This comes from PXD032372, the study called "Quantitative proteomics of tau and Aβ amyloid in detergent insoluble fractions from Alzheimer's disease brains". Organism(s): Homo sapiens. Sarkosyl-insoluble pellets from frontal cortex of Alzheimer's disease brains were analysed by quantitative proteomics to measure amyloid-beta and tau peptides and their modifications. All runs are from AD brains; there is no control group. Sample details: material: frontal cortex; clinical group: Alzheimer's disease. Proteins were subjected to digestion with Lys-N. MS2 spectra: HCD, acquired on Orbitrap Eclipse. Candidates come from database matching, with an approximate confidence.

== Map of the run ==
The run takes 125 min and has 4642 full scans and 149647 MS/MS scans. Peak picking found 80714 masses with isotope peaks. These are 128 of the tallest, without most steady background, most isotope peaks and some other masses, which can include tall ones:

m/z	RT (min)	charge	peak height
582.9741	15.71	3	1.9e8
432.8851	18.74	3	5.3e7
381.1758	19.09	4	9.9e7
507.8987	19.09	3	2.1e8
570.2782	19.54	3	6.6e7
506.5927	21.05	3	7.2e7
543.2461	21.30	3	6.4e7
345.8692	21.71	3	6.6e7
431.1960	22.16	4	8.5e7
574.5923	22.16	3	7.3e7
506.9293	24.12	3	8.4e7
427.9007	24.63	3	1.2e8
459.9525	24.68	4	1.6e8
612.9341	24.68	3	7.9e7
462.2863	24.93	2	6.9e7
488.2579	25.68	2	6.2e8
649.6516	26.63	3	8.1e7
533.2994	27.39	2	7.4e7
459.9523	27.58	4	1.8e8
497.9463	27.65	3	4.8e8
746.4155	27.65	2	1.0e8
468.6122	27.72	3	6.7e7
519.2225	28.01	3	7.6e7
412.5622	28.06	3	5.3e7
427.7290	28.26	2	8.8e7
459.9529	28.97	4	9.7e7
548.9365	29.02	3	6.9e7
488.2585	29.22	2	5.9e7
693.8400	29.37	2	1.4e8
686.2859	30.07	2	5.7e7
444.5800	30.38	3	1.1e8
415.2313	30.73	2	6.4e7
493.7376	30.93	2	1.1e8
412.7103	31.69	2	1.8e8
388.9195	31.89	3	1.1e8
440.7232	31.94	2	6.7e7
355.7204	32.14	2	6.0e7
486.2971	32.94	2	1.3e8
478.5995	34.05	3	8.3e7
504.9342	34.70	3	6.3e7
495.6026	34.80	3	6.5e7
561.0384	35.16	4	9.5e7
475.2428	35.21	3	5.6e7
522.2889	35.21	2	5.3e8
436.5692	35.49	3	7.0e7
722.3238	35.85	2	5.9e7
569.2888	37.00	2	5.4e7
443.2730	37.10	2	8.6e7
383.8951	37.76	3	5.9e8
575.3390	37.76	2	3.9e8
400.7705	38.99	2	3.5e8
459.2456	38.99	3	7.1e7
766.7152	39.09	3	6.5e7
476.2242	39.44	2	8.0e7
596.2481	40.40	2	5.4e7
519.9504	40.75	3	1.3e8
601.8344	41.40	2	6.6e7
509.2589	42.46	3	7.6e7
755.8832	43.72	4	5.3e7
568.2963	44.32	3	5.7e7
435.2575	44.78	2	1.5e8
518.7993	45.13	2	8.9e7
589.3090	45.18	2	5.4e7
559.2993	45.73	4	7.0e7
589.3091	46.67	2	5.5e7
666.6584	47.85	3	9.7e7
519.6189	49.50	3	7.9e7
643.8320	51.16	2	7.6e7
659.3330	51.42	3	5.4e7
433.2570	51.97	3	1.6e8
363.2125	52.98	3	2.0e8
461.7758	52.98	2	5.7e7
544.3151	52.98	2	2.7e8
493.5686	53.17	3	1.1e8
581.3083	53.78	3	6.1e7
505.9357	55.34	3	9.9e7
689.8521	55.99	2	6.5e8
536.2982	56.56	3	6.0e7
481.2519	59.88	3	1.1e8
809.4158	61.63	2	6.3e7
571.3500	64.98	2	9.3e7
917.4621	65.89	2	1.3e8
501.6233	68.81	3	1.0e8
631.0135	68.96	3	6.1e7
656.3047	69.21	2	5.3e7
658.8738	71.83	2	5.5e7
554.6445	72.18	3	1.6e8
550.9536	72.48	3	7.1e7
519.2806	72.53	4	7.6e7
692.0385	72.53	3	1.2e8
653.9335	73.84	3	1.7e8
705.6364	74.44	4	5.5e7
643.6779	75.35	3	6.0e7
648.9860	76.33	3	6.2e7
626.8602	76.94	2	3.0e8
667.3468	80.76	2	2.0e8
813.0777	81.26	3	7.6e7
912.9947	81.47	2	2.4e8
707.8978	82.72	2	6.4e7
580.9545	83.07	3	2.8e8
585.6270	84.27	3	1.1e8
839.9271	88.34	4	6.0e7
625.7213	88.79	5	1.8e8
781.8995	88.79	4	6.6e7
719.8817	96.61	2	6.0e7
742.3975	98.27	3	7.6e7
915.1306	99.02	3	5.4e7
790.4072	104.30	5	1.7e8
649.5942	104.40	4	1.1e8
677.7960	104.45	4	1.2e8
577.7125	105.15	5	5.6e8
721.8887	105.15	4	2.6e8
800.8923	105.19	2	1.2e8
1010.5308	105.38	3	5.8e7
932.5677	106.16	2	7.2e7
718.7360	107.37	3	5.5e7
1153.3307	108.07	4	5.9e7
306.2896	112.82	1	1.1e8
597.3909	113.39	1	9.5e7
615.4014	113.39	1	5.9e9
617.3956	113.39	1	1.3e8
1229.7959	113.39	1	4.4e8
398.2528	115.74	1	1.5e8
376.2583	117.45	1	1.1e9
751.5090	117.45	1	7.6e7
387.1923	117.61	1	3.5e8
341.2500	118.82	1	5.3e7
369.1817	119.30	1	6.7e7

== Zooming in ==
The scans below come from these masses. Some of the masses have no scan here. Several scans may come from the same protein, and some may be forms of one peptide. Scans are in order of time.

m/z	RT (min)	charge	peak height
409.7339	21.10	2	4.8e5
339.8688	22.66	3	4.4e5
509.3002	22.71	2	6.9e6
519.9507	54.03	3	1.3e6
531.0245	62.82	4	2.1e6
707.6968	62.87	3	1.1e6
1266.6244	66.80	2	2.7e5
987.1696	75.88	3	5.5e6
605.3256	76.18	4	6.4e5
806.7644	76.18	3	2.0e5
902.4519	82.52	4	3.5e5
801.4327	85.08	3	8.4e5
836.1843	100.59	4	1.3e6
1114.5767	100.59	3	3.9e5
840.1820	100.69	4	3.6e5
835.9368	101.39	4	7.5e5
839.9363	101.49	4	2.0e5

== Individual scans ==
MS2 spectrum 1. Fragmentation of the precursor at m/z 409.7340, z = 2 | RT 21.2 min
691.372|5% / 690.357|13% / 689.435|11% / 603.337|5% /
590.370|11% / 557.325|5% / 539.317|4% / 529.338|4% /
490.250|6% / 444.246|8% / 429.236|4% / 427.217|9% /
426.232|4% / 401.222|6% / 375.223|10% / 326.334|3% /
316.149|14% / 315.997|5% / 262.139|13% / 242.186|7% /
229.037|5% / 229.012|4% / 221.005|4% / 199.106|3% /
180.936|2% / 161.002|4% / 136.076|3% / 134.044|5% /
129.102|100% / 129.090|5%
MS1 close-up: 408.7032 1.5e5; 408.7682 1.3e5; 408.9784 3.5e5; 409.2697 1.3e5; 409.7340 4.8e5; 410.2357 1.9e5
What it could be: {"KSIDLKD": "98%"}
Peak annotations: 134.044 [y1], 199.106 [b2-NH3], 262.139 [y2], 316.149 [int SID], 375.223 [y3], 401.222 [precursor-NH3++], 426.232 [b4-H2O], 427.217 [b4-NH3], 429.236 [int SIDL], 444.246 [b4], 490.250 [y4], 539.317 [b5-H2O], 557.325 [b5], 603.337 [y5], 690.357 [y6]

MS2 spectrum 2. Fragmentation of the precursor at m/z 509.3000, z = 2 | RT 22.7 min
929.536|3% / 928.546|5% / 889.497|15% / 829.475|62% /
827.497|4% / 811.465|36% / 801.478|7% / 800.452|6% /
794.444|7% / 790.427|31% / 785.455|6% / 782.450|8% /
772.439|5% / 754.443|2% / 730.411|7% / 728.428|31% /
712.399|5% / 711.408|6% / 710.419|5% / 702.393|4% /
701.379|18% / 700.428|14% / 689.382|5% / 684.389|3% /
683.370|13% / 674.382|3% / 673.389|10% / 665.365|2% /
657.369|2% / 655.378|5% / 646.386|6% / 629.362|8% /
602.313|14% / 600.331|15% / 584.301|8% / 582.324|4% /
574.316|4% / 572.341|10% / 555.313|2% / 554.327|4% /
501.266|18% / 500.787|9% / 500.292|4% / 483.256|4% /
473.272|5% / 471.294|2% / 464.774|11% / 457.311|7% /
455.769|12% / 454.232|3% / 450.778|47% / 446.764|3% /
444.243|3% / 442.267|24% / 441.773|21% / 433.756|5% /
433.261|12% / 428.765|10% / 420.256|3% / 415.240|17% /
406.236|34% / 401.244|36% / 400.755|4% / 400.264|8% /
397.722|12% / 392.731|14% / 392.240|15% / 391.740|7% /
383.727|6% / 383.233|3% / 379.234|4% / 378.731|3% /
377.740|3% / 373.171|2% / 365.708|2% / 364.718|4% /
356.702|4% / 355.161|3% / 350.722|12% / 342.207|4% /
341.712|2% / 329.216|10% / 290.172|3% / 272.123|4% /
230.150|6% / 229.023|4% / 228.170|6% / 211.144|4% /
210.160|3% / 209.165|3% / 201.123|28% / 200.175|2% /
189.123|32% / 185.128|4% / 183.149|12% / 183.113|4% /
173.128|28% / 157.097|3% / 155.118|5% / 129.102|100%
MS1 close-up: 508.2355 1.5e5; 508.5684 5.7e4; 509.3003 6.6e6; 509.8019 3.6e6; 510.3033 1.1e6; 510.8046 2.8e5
What it could be: {"KVTKDGVTVA": "99%"}
Peak annotations: 189.123 [y2], 200.175 [a2], 210.160 [b2-H2O], 211.144 [b2-NH3], 228.170 [b2], 272.123 [int DGV], 290.172 [y3], 329.216 [b3], 364.718 [b7++], 373.171 [int DGVT], 406.236 [b8-H2O++], 415.240 [b8++], 444.243 [int VTKD], 455.769 [b9-H2O++], 457.311 [b4], 464.774 [b9++], 500.292 [precursor-H2O++], 500.787 [precursor-NH3++], 554.327 [b5-H2O], 555.313 [b5-NH3], 572.341 [b5], 629.362 [b6], 689.382 [y7], 700.428 [a7], 710.419 [b7-H2O], 711.408 [b7-NH3], 728.428 [b7], 790.427 [y8], 801.478 [a8], 811.465 [b8-H2O], 829.475 [b8], 889.497 [y9], 928.546 [b9]

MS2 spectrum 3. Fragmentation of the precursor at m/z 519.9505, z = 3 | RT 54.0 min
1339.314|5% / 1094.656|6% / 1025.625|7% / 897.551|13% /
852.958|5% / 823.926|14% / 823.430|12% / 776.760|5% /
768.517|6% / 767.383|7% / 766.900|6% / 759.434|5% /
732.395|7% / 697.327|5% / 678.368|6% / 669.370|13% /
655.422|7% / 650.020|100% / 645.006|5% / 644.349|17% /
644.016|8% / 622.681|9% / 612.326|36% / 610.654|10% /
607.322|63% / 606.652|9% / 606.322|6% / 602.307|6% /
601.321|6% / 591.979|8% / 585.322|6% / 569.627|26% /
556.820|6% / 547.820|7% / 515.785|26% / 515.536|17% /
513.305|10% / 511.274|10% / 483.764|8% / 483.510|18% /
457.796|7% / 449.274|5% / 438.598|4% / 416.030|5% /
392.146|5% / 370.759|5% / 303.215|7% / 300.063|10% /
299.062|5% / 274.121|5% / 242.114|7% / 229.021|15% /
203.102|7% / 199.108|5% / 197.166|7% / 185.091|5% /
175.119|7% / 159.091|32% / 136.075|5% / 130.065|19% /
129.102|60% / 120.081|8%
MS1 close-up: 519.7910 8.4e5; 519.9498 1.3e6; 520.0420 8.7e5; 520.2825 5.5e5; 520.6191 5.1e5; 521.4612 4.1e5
What it could be: {"KGRTVIIEQSWGSP": "90%"}
Peak annotations: 159.091 [imm W], 185.091 [y2-H2O], 203.102 [y2], 242.114 [y3-H2O], 449.274 [b8++], 513.305 [b9++], 547.820 [b10-H2O++], 556.820 [b10++], 655.422 [b6], 669.370 [b12-H2O++], 678.368 [b12++], 768.517 [b7], 897.551 [b8], 1025.625 [b9]

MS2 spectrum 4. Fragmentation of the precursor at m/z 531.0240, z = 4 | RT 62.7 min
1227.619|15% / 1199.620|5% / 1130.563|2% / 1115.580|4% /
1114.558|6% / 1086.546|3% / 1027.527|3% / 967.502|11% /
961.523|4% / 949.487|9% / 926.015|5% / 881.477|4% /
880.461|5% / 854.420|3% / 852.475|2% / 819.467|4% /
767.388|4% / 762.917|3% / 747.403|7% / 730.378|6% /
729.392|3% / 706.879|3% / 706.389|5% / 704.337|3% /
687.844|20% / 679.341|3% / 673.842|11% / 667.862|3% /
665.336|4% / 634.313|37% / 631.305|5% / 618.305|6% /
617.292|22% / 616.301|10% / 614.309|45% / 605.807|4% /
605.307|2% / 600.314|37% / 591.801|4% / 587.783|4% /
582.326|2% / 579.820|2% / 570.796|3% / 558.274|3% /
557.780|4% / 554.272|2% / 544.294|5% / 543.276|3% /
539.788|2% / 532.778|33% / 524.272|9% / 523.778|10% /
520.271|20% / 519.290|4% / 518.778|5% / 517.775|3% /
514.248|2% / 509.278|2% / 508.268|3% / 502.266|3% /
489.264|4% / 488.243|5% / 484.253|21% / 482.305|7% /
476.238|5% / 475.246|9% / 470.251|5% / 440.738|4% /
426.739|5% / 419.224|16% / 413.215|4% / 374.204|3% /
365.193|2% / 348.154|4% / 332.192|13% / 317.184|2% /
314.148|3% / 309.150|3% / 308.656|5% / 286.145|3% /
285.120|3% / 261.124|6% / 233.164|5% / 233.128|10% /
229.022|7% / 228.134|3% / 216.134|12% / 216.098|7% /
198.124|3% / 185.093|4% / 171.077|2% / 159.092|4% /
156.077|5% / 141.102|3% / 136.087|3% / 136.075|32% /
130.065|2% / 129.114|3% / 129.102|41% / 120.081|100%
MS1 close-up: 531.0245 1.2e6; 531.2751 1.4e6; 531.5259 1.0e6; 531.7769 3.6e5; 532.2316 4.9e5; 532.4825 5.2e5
What it could be: {"KFDRGYISPYFINTSKGQ": "99%"}
Peak annotations: 120.081 [imm F], 129.114 [imm R], 136.075 [imm Y], 185.093 [int SP], 198.124 [int SK-H2O], 216.098 [int NT], 216.134 [int SK], 228.134 [int IN], 233.128 [int PY-CO], 261.124 [int PY], 308.656 [y6-H2O++], 309.150 [y6-NH3++], 317.184 [int TSK], 332.192 [y3], 348.154 [int SPY], 365.193 [y7-H2O++], 374.204 [y7++], 419.224 [y4], 440.738 [b7++], 475.246 [b8-H2O++], 484.253 [b8++], 502.266 [y5-H2O], 520.271 [y5], 523.778 [b9-H2O++], 524.272 [b9-NH3++], 532.778 [b9++], 605.307 [b10-H2O++], 605.807 [b10-H2O++ isotope], 614.309 [b10++], 616.301 [y6-H2O], 617.292 [y6-NH3], 634.313 [y6], 687.844 [b11++], 729.392 [y7-H2O], 730.378 [y7-NH3], 747.403 [y7], 767.388 [b6], 852.475 [a7], 880.461 [b7], 949.487 [b8-H2O], 967.502 [b8], 1199.620 [a10], 1227.619 [b10]

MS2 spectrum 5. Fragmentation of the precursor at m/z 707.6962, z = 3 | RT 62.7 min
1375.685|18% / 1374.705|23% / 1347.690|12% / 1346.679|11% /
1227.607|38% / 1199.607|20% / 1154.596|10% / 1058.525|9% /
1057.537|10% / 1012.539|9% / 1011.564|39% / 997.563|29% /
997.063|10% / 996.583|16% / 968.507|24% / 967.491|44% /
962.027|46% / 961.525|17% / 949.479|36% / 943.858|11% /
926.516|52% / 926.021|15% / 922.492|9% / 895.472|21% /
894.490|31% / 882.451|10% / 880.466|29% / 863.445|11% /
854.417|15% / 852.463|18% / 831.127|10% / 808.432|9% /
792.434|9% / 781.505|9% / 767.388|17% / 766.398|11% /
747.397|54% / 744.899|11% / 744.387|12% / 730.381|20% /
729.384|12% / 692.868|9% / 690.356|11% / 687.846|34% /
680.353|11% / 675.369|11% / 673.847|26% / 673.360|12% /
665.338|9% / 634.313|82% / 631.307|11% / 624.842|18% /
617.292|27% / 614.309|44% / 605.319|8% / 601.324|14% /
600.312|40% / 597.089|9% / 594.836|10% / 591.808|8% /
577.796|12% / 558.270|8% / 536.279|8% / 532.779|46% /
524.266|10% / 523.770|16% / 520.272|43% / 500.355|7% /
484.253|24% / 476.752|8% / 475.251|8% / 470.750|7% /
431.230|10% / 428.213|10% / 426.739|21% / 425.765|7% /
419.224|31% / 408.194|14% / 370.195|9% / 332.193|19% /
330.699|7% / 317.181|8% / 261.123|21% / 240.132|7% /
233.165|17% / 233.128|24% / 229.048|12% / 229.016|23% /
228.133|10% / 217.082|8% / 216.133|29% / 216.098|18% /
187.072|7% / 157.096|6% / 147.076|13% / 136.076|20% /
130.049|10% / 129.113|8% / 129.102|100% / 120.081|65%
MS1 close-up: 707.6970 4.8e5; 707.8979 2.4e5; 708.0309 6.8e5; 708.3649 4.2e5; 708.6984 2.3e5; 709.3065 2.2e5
The same neutral mass as scan 4, in a different charge state and at about the same time. The peaks in common include that scan's b10, b10++, b11++, y3, y4, y5, y6 and y7.
What it could be: {"KFDRGYISPYFINTSKGQ": "99%"}
Peak annotations: 120.081 [imm F], 129.113 [imm R], 130.049 [y1-NH3], 136.076 [imm Y], 147.076 [y1], 187.072 [y2-NH3], 216.098 [int NT], 216.133 [int SK], 228.133 [int IN], 233.128 [int PY-CO], 261.123 [int PY], 317.181 [int TSK], 332.193 [y3], 408.194 [int PYF], 419.224 [y4], 475.251 [b8-H2O++], 484.253 [b8++], 520.272 [y5], 523.770 [b9-H2O++], 524.266 [b9-NH3++], 532.779 [b9++], 577.796 [y10++], 614.309 [b10++], 617.292 [y6-NH3], 634.313 [y6], 687.846 [b11++], 729.384 [y7-H2O], 744.387 [b12++], 747.397 [y7], 767.388 [b6], 863.445 [b7-NH3], 880.466 [b7], 949.479 [b8-H2O], 967.491 [b8], 1057.537 [y9], 1154.596 [y10], 1227.607 [b10]

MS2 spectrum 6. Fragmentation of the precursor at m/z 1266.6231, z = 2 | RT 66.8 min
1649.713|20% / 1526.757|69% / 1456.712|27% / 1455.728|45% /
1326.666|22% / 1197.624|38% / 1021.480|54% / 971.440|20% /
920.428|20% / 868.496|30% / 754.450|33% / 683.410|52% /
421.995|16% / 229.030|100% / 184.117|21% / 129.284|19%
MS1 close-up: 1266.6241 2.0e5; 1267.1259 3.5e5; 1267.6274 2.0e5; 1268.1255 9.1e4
What it could be: {"KLVQDVANNTNEEAGDGTTTATVLA": "90%"}
Peak annotations: 683.410 [b6], 754.450 [b7], 868.496 [b8], 920.428 [b18-NH3++], 1021.480 [b20-NH3++], 1197.624 [b11], 1326.666 [b12], 1455.728 [b13], 1526.757 [b14]

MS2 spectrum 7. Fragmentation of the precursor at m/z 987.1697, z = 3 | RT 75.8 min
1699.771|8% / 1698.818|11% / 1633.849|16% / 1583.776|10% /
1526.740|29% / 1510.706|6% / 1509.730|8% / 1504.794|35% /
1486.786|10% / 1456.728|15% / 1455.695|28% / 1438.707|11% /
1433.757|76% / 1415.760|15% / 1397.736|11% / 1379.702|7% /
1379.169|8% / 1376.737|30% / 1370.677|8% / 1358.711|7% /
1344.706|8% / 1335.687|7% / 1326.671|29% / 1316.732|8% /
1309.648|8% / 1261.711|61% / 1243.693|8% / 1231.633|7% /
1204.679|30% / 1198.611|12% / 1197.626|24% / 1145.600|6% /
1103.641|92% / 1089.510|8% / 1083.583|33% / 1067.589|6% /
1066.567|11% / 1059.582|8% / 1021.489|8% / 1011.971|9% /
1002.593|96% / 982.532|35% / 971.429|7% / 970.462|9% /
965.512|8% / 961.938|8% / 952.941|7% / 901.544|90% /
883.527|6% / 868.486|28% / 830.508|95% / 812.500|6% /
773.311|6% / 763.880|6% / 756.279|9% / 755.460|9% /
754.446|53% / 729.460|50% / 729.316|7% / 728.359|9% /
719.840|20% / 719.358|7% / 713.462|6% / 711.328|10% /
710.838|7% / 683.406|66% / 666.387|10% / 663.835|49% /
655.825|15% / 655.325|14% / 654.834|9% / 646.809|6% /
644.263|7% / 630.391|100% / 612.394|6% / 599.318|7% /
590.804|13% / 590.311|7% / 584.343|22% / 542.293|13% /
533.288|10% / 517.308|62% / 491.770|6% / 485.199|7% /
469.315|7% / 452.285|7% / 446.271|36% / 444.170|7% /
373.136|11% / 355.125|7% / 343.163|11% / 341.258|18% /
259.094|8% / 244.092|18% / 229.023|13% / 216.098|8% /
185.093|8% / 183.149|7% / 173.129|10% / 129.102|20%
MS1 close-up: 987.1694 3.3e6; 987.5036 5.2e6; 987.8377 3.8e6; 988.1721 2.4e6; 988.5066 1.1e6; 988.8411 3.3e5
Against scan 6, the neutral mass is about 427.26 Da heavier. Recurring here: that scan's b6, b7, b8, b11, b12 and b14.
What it could be: {"KLVQDVANNTNEEAGDGTTTATVLARSIA": "99%"}
Peak annotations: 216.098 [int NT], 244.092 [int QD], 259.094 [int EE], 341.258 [b3], 343.163 [int VQD], 355.125 [int NEE-H2O], 373.136 [int NEE], 444.170 [int NEEA], 446.271 [y4], 452.285 [b4-NH3], 469.315 [b4], 491.770 [b9++], 517.308 [y5], 533.288 [b10-H2O++], 542.293 [b10++], 584.343 [b5], 590.311 [b11-H2O++], 590.804 [b11-NH3++], 599.318 [b11++], 630.391 [y6], 654.834 [b12-H2O++], 655.325 [b12-NH3++], 655.825 [b12-NH3++ isotope], 663.835 [b12++], 666.387 [b6-NH3], 683.406 [b6], 719.358 [b13-H2O++], 719.840 [b13-NH3++], 728.359 [b13++], 729.460 [y7], 754.446 [b7], 763.880 [b14++], 812.500 [y8-H2O], 830.508 [y8], 868.486 [b8], 883.527 [y9-H2O], 901.544 [y9], 965.512 [b9-NH3], 970.462 [b19-H2O++], 982.532 [b9], 1002.593 [y10], 1066.567 [b10-NH3], 1083.583 [b10], 1103.641 [y11], 1197.626 [b11], 1204.679 [y12], 1243.693 [y13-H2O], 1261.711 [y13], 1309.648 [b12-NH3], 1326.671 [b12], 1335.687 [b26++], 1358.711 [y14-H2O], 1370.677 [b27-NH3++], 1376.737 [y14], 1379.169 [b27++], 1415.760 [y15-H2O], 1433.757 [y15], 1455.695 [b13], 1486.786 [y16-H2O], 1504.794 [y16], 1509.730 [b14-NH3], 1526.740 [b14], 1583.776 [b15], 1633.849 [y17], 1698.818 [b16]

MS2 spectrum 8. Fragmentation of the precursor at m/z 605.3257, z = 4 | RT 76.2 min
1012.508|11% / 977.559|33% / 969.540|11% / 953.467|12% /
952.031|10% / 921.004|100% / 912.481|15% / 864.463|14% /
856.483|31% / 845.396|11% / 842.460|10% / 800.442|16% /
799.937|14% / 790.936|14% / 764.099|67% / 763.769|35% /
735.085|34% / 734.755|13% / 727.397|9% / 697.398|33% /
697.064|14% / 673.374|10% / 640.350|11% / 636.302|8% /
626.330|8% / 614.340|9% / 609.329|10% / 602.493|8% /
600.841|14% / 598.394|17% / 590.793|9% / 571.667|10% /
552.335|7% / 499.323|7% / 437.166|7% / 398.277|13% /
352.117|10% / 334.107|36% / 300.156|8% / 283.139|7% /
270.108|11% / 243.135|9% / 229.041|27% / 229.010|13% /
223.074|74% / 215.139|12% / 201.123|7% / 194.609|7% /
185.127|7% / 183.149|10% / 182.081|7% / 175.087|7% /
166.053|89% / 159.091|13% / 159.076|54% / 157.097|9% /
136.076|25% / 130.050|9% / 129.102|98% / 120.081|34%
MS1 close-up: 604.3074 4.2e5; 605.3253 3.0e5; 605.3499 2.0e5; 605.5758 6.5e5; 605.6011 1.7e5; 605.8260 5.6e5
What it could be: {"KGVITVKDGKTLNDELEIIEGM[+15.9949]": "90%"}
Peak annotations: 159.076 [y2-CH4SO], 166.053 [y1], 223.074 [y2], 300.156 [int IEG], 334.107 [y3-H2O], 352.117 [y3], 398.277 [b4], 499.323 [b5], 598.394 [b6], 614.340 [b17+++], 790.936 [b15-H2O++], 799.937 [b15++], 800.442 [b15++ isotope], 856.483 [b16++], 912.481 [b17-NH3++], 921.004 [b17++], 977.559 [b18++]

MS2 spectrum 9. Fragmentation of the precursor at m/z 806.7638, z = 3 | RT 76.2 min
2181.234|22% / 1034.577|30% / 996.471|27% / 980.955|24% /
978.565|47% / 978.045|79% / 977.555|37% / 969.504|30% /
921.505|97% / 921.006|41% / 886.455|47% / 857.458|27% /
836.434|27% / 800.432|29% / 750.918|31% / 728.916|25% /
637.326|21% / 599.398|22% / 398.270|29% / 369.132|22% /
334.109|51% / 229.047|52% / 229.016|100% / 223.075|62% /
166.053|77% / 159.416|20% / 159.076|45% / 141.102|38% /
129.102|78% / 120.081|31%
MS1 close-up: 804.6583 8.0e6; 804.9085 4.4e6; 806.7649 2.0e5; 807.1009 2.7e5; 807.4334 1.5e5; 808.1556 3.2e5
Same neutral mass as scan 8, in a different charge state and at about the same time. Recurring here: scan 8's b17++, b18++, y1 and y2.
What it could be: {"KGVITVKDGKTLNDELEIIEGM[+15.9949]": "60%", "something unlisted": "40%"}
Peak annotations: 159.076 [y2-CH4SO], 166.053 [y1], 223.075 [y2], 334.109 [y3-H2O], 921.006 [b17++], 977.555 [b18++]

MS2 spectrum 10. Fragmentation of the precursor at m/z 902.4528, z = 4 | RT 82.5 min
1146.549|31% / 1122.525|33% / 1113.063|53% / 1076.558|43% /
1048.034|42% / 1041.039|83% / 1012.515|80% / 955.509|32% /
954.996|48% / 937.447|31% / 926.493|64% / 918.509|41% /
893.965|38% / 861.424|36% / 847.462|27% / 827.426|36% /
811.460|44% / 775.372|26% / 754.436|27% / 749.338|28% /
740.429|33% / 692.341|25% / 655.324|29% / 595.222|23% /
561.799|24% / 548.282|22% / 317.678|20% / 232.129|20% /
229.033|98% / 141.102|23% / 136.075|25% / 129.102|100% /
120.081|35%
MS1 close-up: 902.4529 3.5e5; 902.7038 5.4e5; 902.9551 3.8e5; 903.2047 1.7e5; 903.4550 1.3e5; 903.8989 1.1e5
What it could be: {"KLVQD[+57.0215]VANNTNEEAGDGTTTATVLARSIAKEGFE": "30%", "something unlisted": "70%"}
Peak annotations: 120.081 [imm F], 561.799 [b10-H2O++], 692.341 [b12++], 740.429 [b6], 811.460 [b7], 847.462 [y16++], 926.493 [y18++], 1012.515 [y20++], 1048.034 [y21++], 1122.525 [y32+++]

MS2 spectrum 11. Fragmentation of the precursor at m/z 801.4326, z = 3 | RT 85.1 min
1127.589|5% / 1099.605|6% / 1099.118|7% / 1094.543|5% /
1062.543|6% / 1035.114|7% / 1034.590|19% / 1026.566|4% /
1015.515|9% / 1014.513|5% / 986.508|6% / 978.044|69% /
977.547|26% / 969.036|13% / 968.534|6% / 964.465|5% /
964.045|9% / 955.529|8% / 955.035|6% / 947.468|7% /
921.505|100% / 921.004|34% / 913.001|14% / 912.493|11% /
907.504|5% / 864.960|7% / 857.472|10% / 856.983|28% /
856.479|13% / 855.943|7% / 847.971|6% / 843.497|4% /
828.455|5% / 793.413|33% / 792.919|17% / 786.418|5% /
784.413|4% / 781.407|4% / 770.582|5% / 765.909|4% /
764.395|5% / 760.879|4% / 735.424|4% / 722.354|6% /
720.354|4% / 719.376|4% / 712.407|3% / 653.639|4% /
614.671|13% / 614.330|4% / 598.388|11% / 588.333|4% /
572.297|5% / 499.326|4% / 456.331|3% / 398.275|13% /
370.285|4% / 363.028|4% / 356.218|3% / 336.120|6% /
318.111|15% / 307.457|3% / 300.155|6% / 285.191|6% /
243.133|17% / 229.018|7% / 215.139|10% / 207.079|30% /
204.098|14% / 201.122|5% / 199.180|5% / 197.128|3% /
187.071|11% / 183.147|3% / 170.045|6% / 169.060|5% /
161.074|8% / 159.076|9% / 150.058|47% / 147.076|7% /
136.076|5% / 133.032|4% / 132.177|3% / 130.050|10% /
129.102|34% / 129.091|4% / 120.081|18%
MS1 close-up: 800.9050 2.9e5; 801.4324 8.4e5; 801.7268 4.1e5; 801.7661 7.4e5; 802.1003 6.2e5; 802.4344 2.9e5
Relative to scan 8, this peptide measures about 16.00 Da lighter. The peaks in common include scan 8's b4, b5, b6, b16++, b17++ and b18++. Moved by the same mass: that scan's y1 to 150.058, y2 to 207.079, y3 to 336.120.
What it could be: {"KGVITVKDGKTLNDELEIIEGM": "99%"}
Peak annotations: 150.058 [y1], 207.079 [y2], 285.191 [b3], 300.155 [int IEG], 318.111 [y3-H2O], 336.120 [y3], 356.218 [int LEI], 398.275 [b4], 499.326 [b5], 598.388 [b6], 735.424 [b14++], 786.418 [y7-H2O], 847.971 [b16-NH3++], 856.479 [b16++], 912.493 [b17-NH3++], 913.001 [b17-NH3++ isotope], 921.004 [b17++], 968.534 [b18-H2O++], 969.036 [b18-NH3++], 977.547 [b18++]

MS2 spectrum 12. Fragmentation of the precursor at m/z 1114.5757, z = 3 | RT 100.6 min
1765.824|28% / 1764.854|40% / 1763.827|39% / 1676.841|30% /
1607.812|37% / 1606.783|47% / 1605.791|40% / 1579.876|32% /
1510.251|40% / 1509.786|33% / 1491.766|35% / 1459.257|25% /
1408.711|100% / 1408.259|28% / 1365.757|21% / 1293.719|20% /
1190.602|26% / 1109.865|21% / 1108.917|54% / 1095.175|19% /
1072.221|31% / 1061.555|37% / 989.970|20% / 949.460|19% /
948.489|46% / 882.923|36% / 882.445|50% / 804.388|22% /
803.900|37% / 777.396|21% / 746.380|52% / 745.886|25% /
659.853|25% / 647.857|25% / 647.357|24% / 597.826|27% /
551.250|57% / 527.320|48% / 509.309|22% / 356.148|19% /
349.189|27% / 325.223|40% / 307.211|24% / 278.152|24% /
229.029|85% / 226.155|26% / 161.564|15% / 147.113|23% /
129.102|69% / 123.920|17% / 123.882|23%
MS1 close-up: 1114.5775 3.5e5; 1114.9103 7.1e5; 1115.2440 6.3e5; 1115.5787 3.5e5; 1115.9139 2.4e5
What it could be: {"KPVTTPEEIAQVATISAN[+0.9840]GDKEIGNIISDAMK": "95%"}
Peak annotations: 129.102 [y1-H2O], 147.113 [y1], 226.155 [b2], 278.152 [y2], 307.211 [b3-H2O], 325.223 [b3], 349.189 [y3], 356.148 [int PEE], 509.309 [b5-H2O], 527.320 [b5], 551.250 [y5], 597.826 [b11++], 647.357 [b12++], 647.857 [b12++ isotope], 659.853 [y12++], 745.886 [y14++], 882.445 [b8], 948.489 [y9], 1061.555 [y10], 1108.917 [precursor-NH3+++], 1190.602 [y11], 1293.719 [b12], 1605.791 [y15], 1606.783 [y15 isotope], 1676.841 [y16], 1763.827 [y17]

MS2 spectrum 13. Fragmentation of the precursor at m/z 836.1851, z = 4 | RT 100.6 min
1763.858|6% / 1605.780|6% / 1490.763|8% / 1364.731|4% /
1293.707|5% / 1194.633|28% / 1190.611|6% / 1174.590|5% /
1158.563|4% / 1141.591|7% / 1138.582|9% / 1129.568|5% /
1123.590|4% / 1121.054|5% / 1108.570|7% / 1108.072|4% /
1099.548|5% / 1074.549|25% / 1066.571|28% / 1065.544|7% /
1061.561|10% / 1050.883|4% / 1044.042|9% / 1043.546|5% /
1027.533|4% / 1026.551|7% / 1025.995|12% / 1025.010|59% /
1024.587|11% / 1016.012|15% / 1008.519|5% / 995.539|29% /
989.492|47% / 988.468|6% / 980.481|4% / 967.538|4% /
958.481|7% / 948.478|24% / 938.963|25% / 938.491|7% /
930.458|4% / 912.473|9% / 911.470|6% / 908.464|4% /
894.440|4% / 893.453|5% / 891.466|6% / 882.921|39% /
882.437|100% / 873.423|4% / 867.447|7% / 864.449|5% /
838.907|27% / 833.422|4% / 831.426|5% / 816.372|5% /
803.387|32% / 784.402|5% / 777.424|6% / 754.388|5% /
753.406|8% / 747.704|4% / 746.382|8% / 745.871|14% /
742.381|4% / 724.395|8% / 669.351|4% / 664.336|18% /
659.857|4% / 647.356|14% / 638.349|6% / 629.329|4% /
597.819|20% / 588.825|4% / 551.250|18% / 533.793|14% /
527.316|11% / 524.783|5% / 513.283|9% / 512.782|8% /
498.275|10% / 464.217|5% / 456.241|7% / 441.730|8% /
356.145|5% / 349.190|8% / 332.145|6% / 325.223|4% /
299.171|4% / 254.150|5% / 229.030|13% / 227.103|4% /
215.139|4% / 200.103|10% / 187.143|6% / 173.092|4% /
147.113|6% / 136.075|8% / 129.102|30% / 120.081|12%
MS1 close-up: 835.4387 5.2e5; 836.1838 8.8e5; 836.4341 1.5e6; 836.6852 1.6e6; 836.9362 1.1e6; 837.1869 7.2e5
Same neutral mass as scan 12, at another charge and at about the same time. Shared peaks include scan 12's y5, y9, y10, y11, y12++, y14++, y15 and y17.
What it could be: {"KPVTTPEEIAQVATISAN[+0.9840]GDKEIGNIISDAMK": "98%"}
Peak annotations: 129.102 [y1-H2O], 147.113 [y1], 173.092 [int AT], 187.143 [int TI-CO], 200.103 [int AQ], 215.139 [int TI], 227.103 [int PE], 299.171 [int AQV], 325.223 [b3], 349.190 [y3], 356.145 [int PEE], 441.730 [b8++], 464.217 [y4], 498.275 [b9++], 524.783 [b10-H2O++], 527.316 [b5], 533.793 [b10++], 551.250 [y5], 588.825 [b11-H2O++], 597.819 [b11++], 638.349 [b12-H2O++], 647.356 [b12++], 659.857 [y12++], 664.336 [y6], 724.395 [b14-H2O++], 745.871 [y14++], 753.406 [b7], 777.424 [y7], 803.387 [y15++], 838.907 [y16++], 864.449 [b8-H2O], 873.423 [y17-H2O++], 882.437 [y17++], 891.466 [y8], 893.453 [b26+++], 930.458 [y9-H2O], 938.963 [y18++], 948.478 [y9], 967.538 [a9], 980.481 [y19-H2O++], 989.492 [y19++], 995.539 [b9], 1016.012 [y20-H2O++], 1025.010 [y20++], 1043.546 [y10-H2O], 1061.561 [y10], 1065.544 [y21-H2O++], 1066.571 [b10], 1074.549 [y21++], 1129.568 [y22-H2O++], 1138.582 [y22++], 1190.611 [y11], 1194.633 [b11], 1293.707 [b12], 1364.731 [b13], 1490.763 [y14], 1605.780 [y15], 1763.858 [y17]

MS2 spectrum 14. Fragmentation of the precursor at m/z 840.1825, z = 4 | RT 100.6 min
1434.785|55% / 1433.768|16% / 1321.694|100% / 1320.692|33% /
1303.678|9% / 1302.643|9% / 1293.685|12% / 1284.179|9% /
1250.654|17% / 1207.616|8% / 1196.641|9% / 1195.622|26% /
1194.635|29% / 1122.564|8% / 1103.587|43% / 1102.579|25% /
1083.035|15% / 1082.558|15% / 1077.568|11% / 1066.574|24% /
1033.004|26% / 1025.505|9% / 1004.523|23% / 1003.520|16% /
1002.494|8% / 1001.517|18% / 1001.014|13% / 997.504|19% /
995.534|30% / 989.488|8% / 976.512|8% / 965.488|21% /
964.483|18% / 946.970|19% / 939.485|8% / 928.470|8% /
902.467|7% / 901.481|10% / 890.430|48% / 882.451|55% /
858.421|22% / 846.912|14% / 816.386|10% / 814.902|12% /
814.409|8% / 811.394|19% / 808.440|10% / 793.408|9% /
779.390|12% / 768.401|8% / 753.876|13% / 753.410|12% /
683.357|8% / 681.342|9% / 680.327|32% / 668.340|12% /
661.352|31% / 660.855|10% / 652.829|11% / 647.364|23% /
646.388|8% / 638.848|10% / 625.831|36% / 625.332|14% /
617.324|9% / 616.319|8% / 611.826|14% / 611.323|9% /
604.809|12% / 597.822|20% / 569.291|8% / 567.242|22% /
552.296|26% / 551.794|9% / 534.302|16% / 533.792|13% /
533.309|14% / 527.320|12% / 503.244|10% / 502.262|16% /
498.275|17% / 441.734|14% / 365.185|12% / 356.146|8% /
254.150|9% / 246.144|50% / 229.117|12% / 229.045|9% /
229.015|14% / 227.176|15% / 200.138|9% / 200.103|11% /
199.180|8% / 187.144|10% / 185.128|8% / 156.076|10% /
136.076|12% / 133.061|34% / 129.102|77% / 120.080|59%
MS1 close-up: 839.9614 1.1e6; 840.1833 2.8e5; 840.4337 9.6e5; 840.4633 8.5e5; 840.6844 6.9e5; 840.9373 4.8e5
Compared with scan 13, the neutral mass is about 15.99 Da heavier. The peaks in common include that scan's b9, b9++, b10, b10++, b11, b11++, b12 and b12++. Shifted by that mass: that scan's y3 to 365.185, y5 to 567.242, y6 to 680.327, y7 to 793.408, y9 to 964.483.
What it could be: {"KPVTTPEEIAQVATISAN[+0.9840]GDKEIGNIISDAM[+15.9949]K": "98%"}
Peak annotations: 129.102 [y1-H2O], 356.146 [int PEE], 365.185 [y3], 441.734 [b8++], 498.275 [b9++], 503.244 [y5-CH4SO], 527.320 [b5], 533.792 [b10++], 567.242 [y5], 597.822 [b11++], 638.848 [b12-NH3++], 647.364 [b12++], 680.327 [y6], 753.410 [b7], 753.876 [y14++], 779.390 [y15-CH4SO++], 793.408 [y7], 811.394 [y15++], 846.912 [y16++], 858.421 [y17-CH4SO++], 882.451 [b8], 890.430 [y17++], 946.970 [y18++], 964.483 [y9], 965.488 [y19-CH4SO++], 995.534 [b9], 997.504 [y19++], 1001.014 [y20-CH4SO++], 1001.517 [y20-CH4SO++ isotope], 1003.520 [b20-H2O++], 1033.004 [y20++], 1066.574 [b10], 1077.568 [y10], 1082.558 [y21++], 1194.635 [b11], 1293.685 [b12]

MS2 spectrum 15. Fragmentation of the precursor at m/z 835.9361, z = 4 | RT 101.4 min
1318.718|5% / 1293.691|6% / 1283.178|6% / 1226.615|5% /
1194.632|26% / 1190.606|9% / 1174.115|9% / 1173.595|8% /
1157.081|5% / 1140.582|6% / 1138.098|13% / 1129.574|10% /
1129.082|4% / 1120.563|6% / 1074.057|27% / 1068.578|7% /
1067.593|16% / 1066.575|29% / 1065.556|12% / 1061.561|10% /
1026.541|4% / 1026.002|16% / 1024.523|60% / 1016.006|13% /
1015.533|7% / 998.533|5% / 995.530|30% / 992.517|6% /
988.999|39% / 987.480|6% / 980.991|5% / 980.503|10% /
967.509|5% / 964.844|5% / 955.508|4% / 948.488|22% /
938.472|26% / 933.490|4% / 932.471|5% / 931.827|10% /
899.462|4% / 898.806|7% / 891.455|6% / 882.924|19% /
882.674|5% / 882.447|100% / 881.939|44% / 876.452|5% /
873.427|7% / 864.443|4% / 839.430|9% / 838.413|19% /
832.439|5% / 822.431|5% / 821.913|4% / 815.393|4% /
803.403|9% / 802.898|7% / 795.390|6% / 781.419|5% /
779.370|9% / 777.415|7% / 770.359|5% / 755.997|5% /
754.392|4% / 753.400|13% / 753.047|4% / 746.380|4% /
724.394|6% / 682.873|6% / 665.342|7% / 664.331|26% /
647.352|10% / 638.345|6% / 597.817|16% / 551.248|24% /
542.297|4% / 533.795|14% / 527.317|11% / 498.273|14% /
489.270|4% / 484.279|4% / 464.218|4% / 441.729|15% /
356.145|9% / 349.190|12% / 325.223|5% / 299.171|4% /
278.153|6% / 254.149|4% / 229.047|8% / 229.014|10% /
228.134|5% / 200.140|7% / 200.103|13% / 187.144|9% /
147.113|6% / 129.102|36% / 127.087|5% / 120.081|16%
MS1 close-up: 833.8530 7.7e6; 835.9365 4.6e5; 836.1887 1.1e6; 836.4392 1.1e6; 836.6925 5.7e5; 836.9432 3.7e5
Against scan 12, the neutral mass is about 0.99 Da lighter. Recurring here: scan 12's b12++, y1, y2, y3, y5, y9, y10 and y11.
What it could be: {"KPVTTPEEIAQVATISANGDKEIGNIISDAMK": "99%"}
Peak annotations: 129.102 [y1-H2O], 147.113 [y1], 200.103 [int AQ], 200.140 [int QV-CO], 228.134 [int QV], 278.153 [y2], 299.171 [int AQV], 325.223 [b3], 349.190 [y3], 356.145 [int PEE], 441.729 [b8++], 464.218 [y4], 489.270 [b9-H2O++], 498.273 [b9++], 527.317 [b5], 533.795 [b10++], 551.248 [y5], 597.817 [b11++], 638.345 [b12-H2O++], 647.352 [b12++], 664.331 [y6], 682.873 [b13++], 724.394 [b14-H2O++], 753.400 [b7], 777.415 [y7], 781.419 [b15-NH3++], 802.898 [y15++], 803.403 [y15++ isotope], 838.413 [y16++], 864.443 [b8-H2O], 873.427 [y17-NH3++], 881.939 [y17++], 882.447 [b8], 891.455 [y8], 938.472 [y18++], 948.488 [y9], 980.503 [y19-NH3++], 988.999 [y19++], 995.530 [b9], 1015.533 [y20-H2O++], 1016.006 [y20-NH3++], 1024.523 [y20++], 1061.561 [y10], 1065.556 [b31+++], 1066.575 [b10], 1074.057 [y21++], 1129.082 [y22-H2O++], 1129.574 [y22-NH3++], 1138.098 [y22++], 1140.582 [b22++], 1173.595 [y23++], 1190.606 [y11], 1194.632 [b11], 1293.691 [b12], 1318.718 [y12]

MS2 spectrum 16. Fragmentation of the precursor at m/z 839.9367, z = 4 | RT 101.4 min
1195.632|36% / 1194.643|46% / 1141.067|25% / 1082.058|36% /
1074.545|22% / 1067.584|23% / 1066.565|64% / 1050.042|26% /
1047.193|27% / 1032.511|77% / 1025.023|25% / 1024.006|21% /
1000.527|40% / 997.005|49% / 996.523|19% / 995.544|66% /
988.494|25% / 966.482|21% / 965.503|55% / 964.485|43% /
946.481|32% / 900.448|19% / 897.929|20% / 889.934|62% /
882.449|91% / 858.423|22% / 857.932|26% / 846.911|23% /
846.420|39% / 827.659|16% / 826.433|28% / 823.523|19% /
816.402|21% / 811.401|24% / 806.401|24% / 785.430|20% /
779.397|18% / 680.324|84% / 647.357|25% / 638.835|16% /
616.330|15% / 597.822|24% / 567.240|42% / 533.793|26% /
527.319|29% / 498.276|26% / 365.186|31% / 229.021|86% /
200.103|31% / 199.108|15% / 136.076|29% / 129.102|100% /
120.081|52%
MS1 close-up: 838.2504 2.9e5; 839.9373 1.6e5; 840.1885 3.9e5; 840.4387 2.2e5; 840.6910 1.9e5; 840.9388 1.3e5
Relative to scan 14, this peptide measures about 0.98 Da lighter. Recurring here: scan 14's b10++, b11, b11++, b12++, y3, y5, y6 and y9. Moved by the same mass, divided by the ion's charge: that scan's y16++ to 846.420, y17++ to 889.934, y18++ to 946.481, y19++ to 997.005, y20++ to 1032.511.
What it could be: {"KPVTTPEEIAQVATISANGDKEIGNIISDAM[+15.9949]K": "90%"}
Peak annotations: 129.102 [y1-H2O], 199.108 [int TP], 200.103 [int AQ], 365.186 [y3], 498.276 [b9++], 527.319 [b5], 533.793 [b10++], 567.240 [y5], 597.822 [b11++], 616.330 [y6-CH4SO], 638.835 [b12-NH3++], 647.357 [b12++], 680.324 [y6], 846.420 [y16++], 857.932 [y17-CH4SO++], 882.449 [b8], 889.934 [y17++], 946.481 [y18++], 964.485 [y9], 988.494 [y19-NH3++], 995.544 [b9], 997.005 [y19++], 1024.006 [y20-NH3++], 1032.511 [y20++], 1066.565 [b10], 1082.058 [y21++], 1194.643 [b11]

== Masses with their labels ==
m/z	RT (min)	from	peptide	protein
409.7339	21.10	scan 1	KSIDLKD	HSPD1 (or a close relative)
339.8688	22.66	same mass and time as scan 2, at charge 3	KVTKDGVTVA	HSPD1
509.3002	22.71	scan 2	KVTKDGVTVA	HSPD1
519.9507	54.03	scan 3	KGRTVIIEQSWGSP	HSPD1
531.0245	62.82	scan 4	KFDRGYISPYFINTSKGQ	HSPD1
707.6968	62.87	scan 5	KFDRGYISPYFINTSKGQ	HSPD1
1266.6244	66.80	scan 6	KLVQDVANNTNEEAGDGTTTATVLA	HSPD1
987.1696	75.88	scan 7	KLVQDVANNTNEEAGDGTTTATVLARSIA	HSPD1
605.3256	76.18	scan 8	KGVITVKDGKTLNDELEIIEGM[+15.9949]	HSPD1
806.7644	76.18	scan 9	KGVITVKDGKTLNDELEIIEGM[+15.9949] (uncertain)	HSPD1, if the peptide is right
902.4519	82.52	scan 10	KLVQD[+57.0215]VANNTNEEAGDGTTTATVLARSIAKEGFE (only a guess)	HSPD1, if the peptide is right
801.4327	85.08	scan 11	KGVITVKDGKTLNDELEIIEGM	HSPD1
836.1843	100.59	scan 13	KPVTTPEEIAQVATISAN[+0.9840]GDKEIGNIISDAMK	HSPD1
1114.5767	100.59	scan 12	KPVTTPEEIAQVATISAN[+0.9840]GDKEIGNIISDAMK	HSPD1
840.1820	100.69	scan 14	KPVTTPEEIAQVATISAN[+0.9840]GDKEIGNIISDAM[+15.9949]K	HSPD1
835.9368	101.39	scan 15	KPVTTPEEIAQVATISANGDKEIGNIISDAMK	HSPD1
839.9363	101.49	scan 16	KPVTTPEEIAQVATISANGDKEIGNIISDAM[+15.9949]K	HSPD1

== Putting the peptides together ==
- Scans 1, 2, 3, 4, 5, 6, 7, 8, 11, 12, 13, 14, 15 and 16: 8 peptides of 60 kDa heat shock protein, mitochondrial (HSPD1, P10809). These scans cover residues 58-88, 96-124, 160-191 and 196-235 of its 573 residues. 1 of the peptides could also come from a close relative. Scans 9 and 10 may belong here too.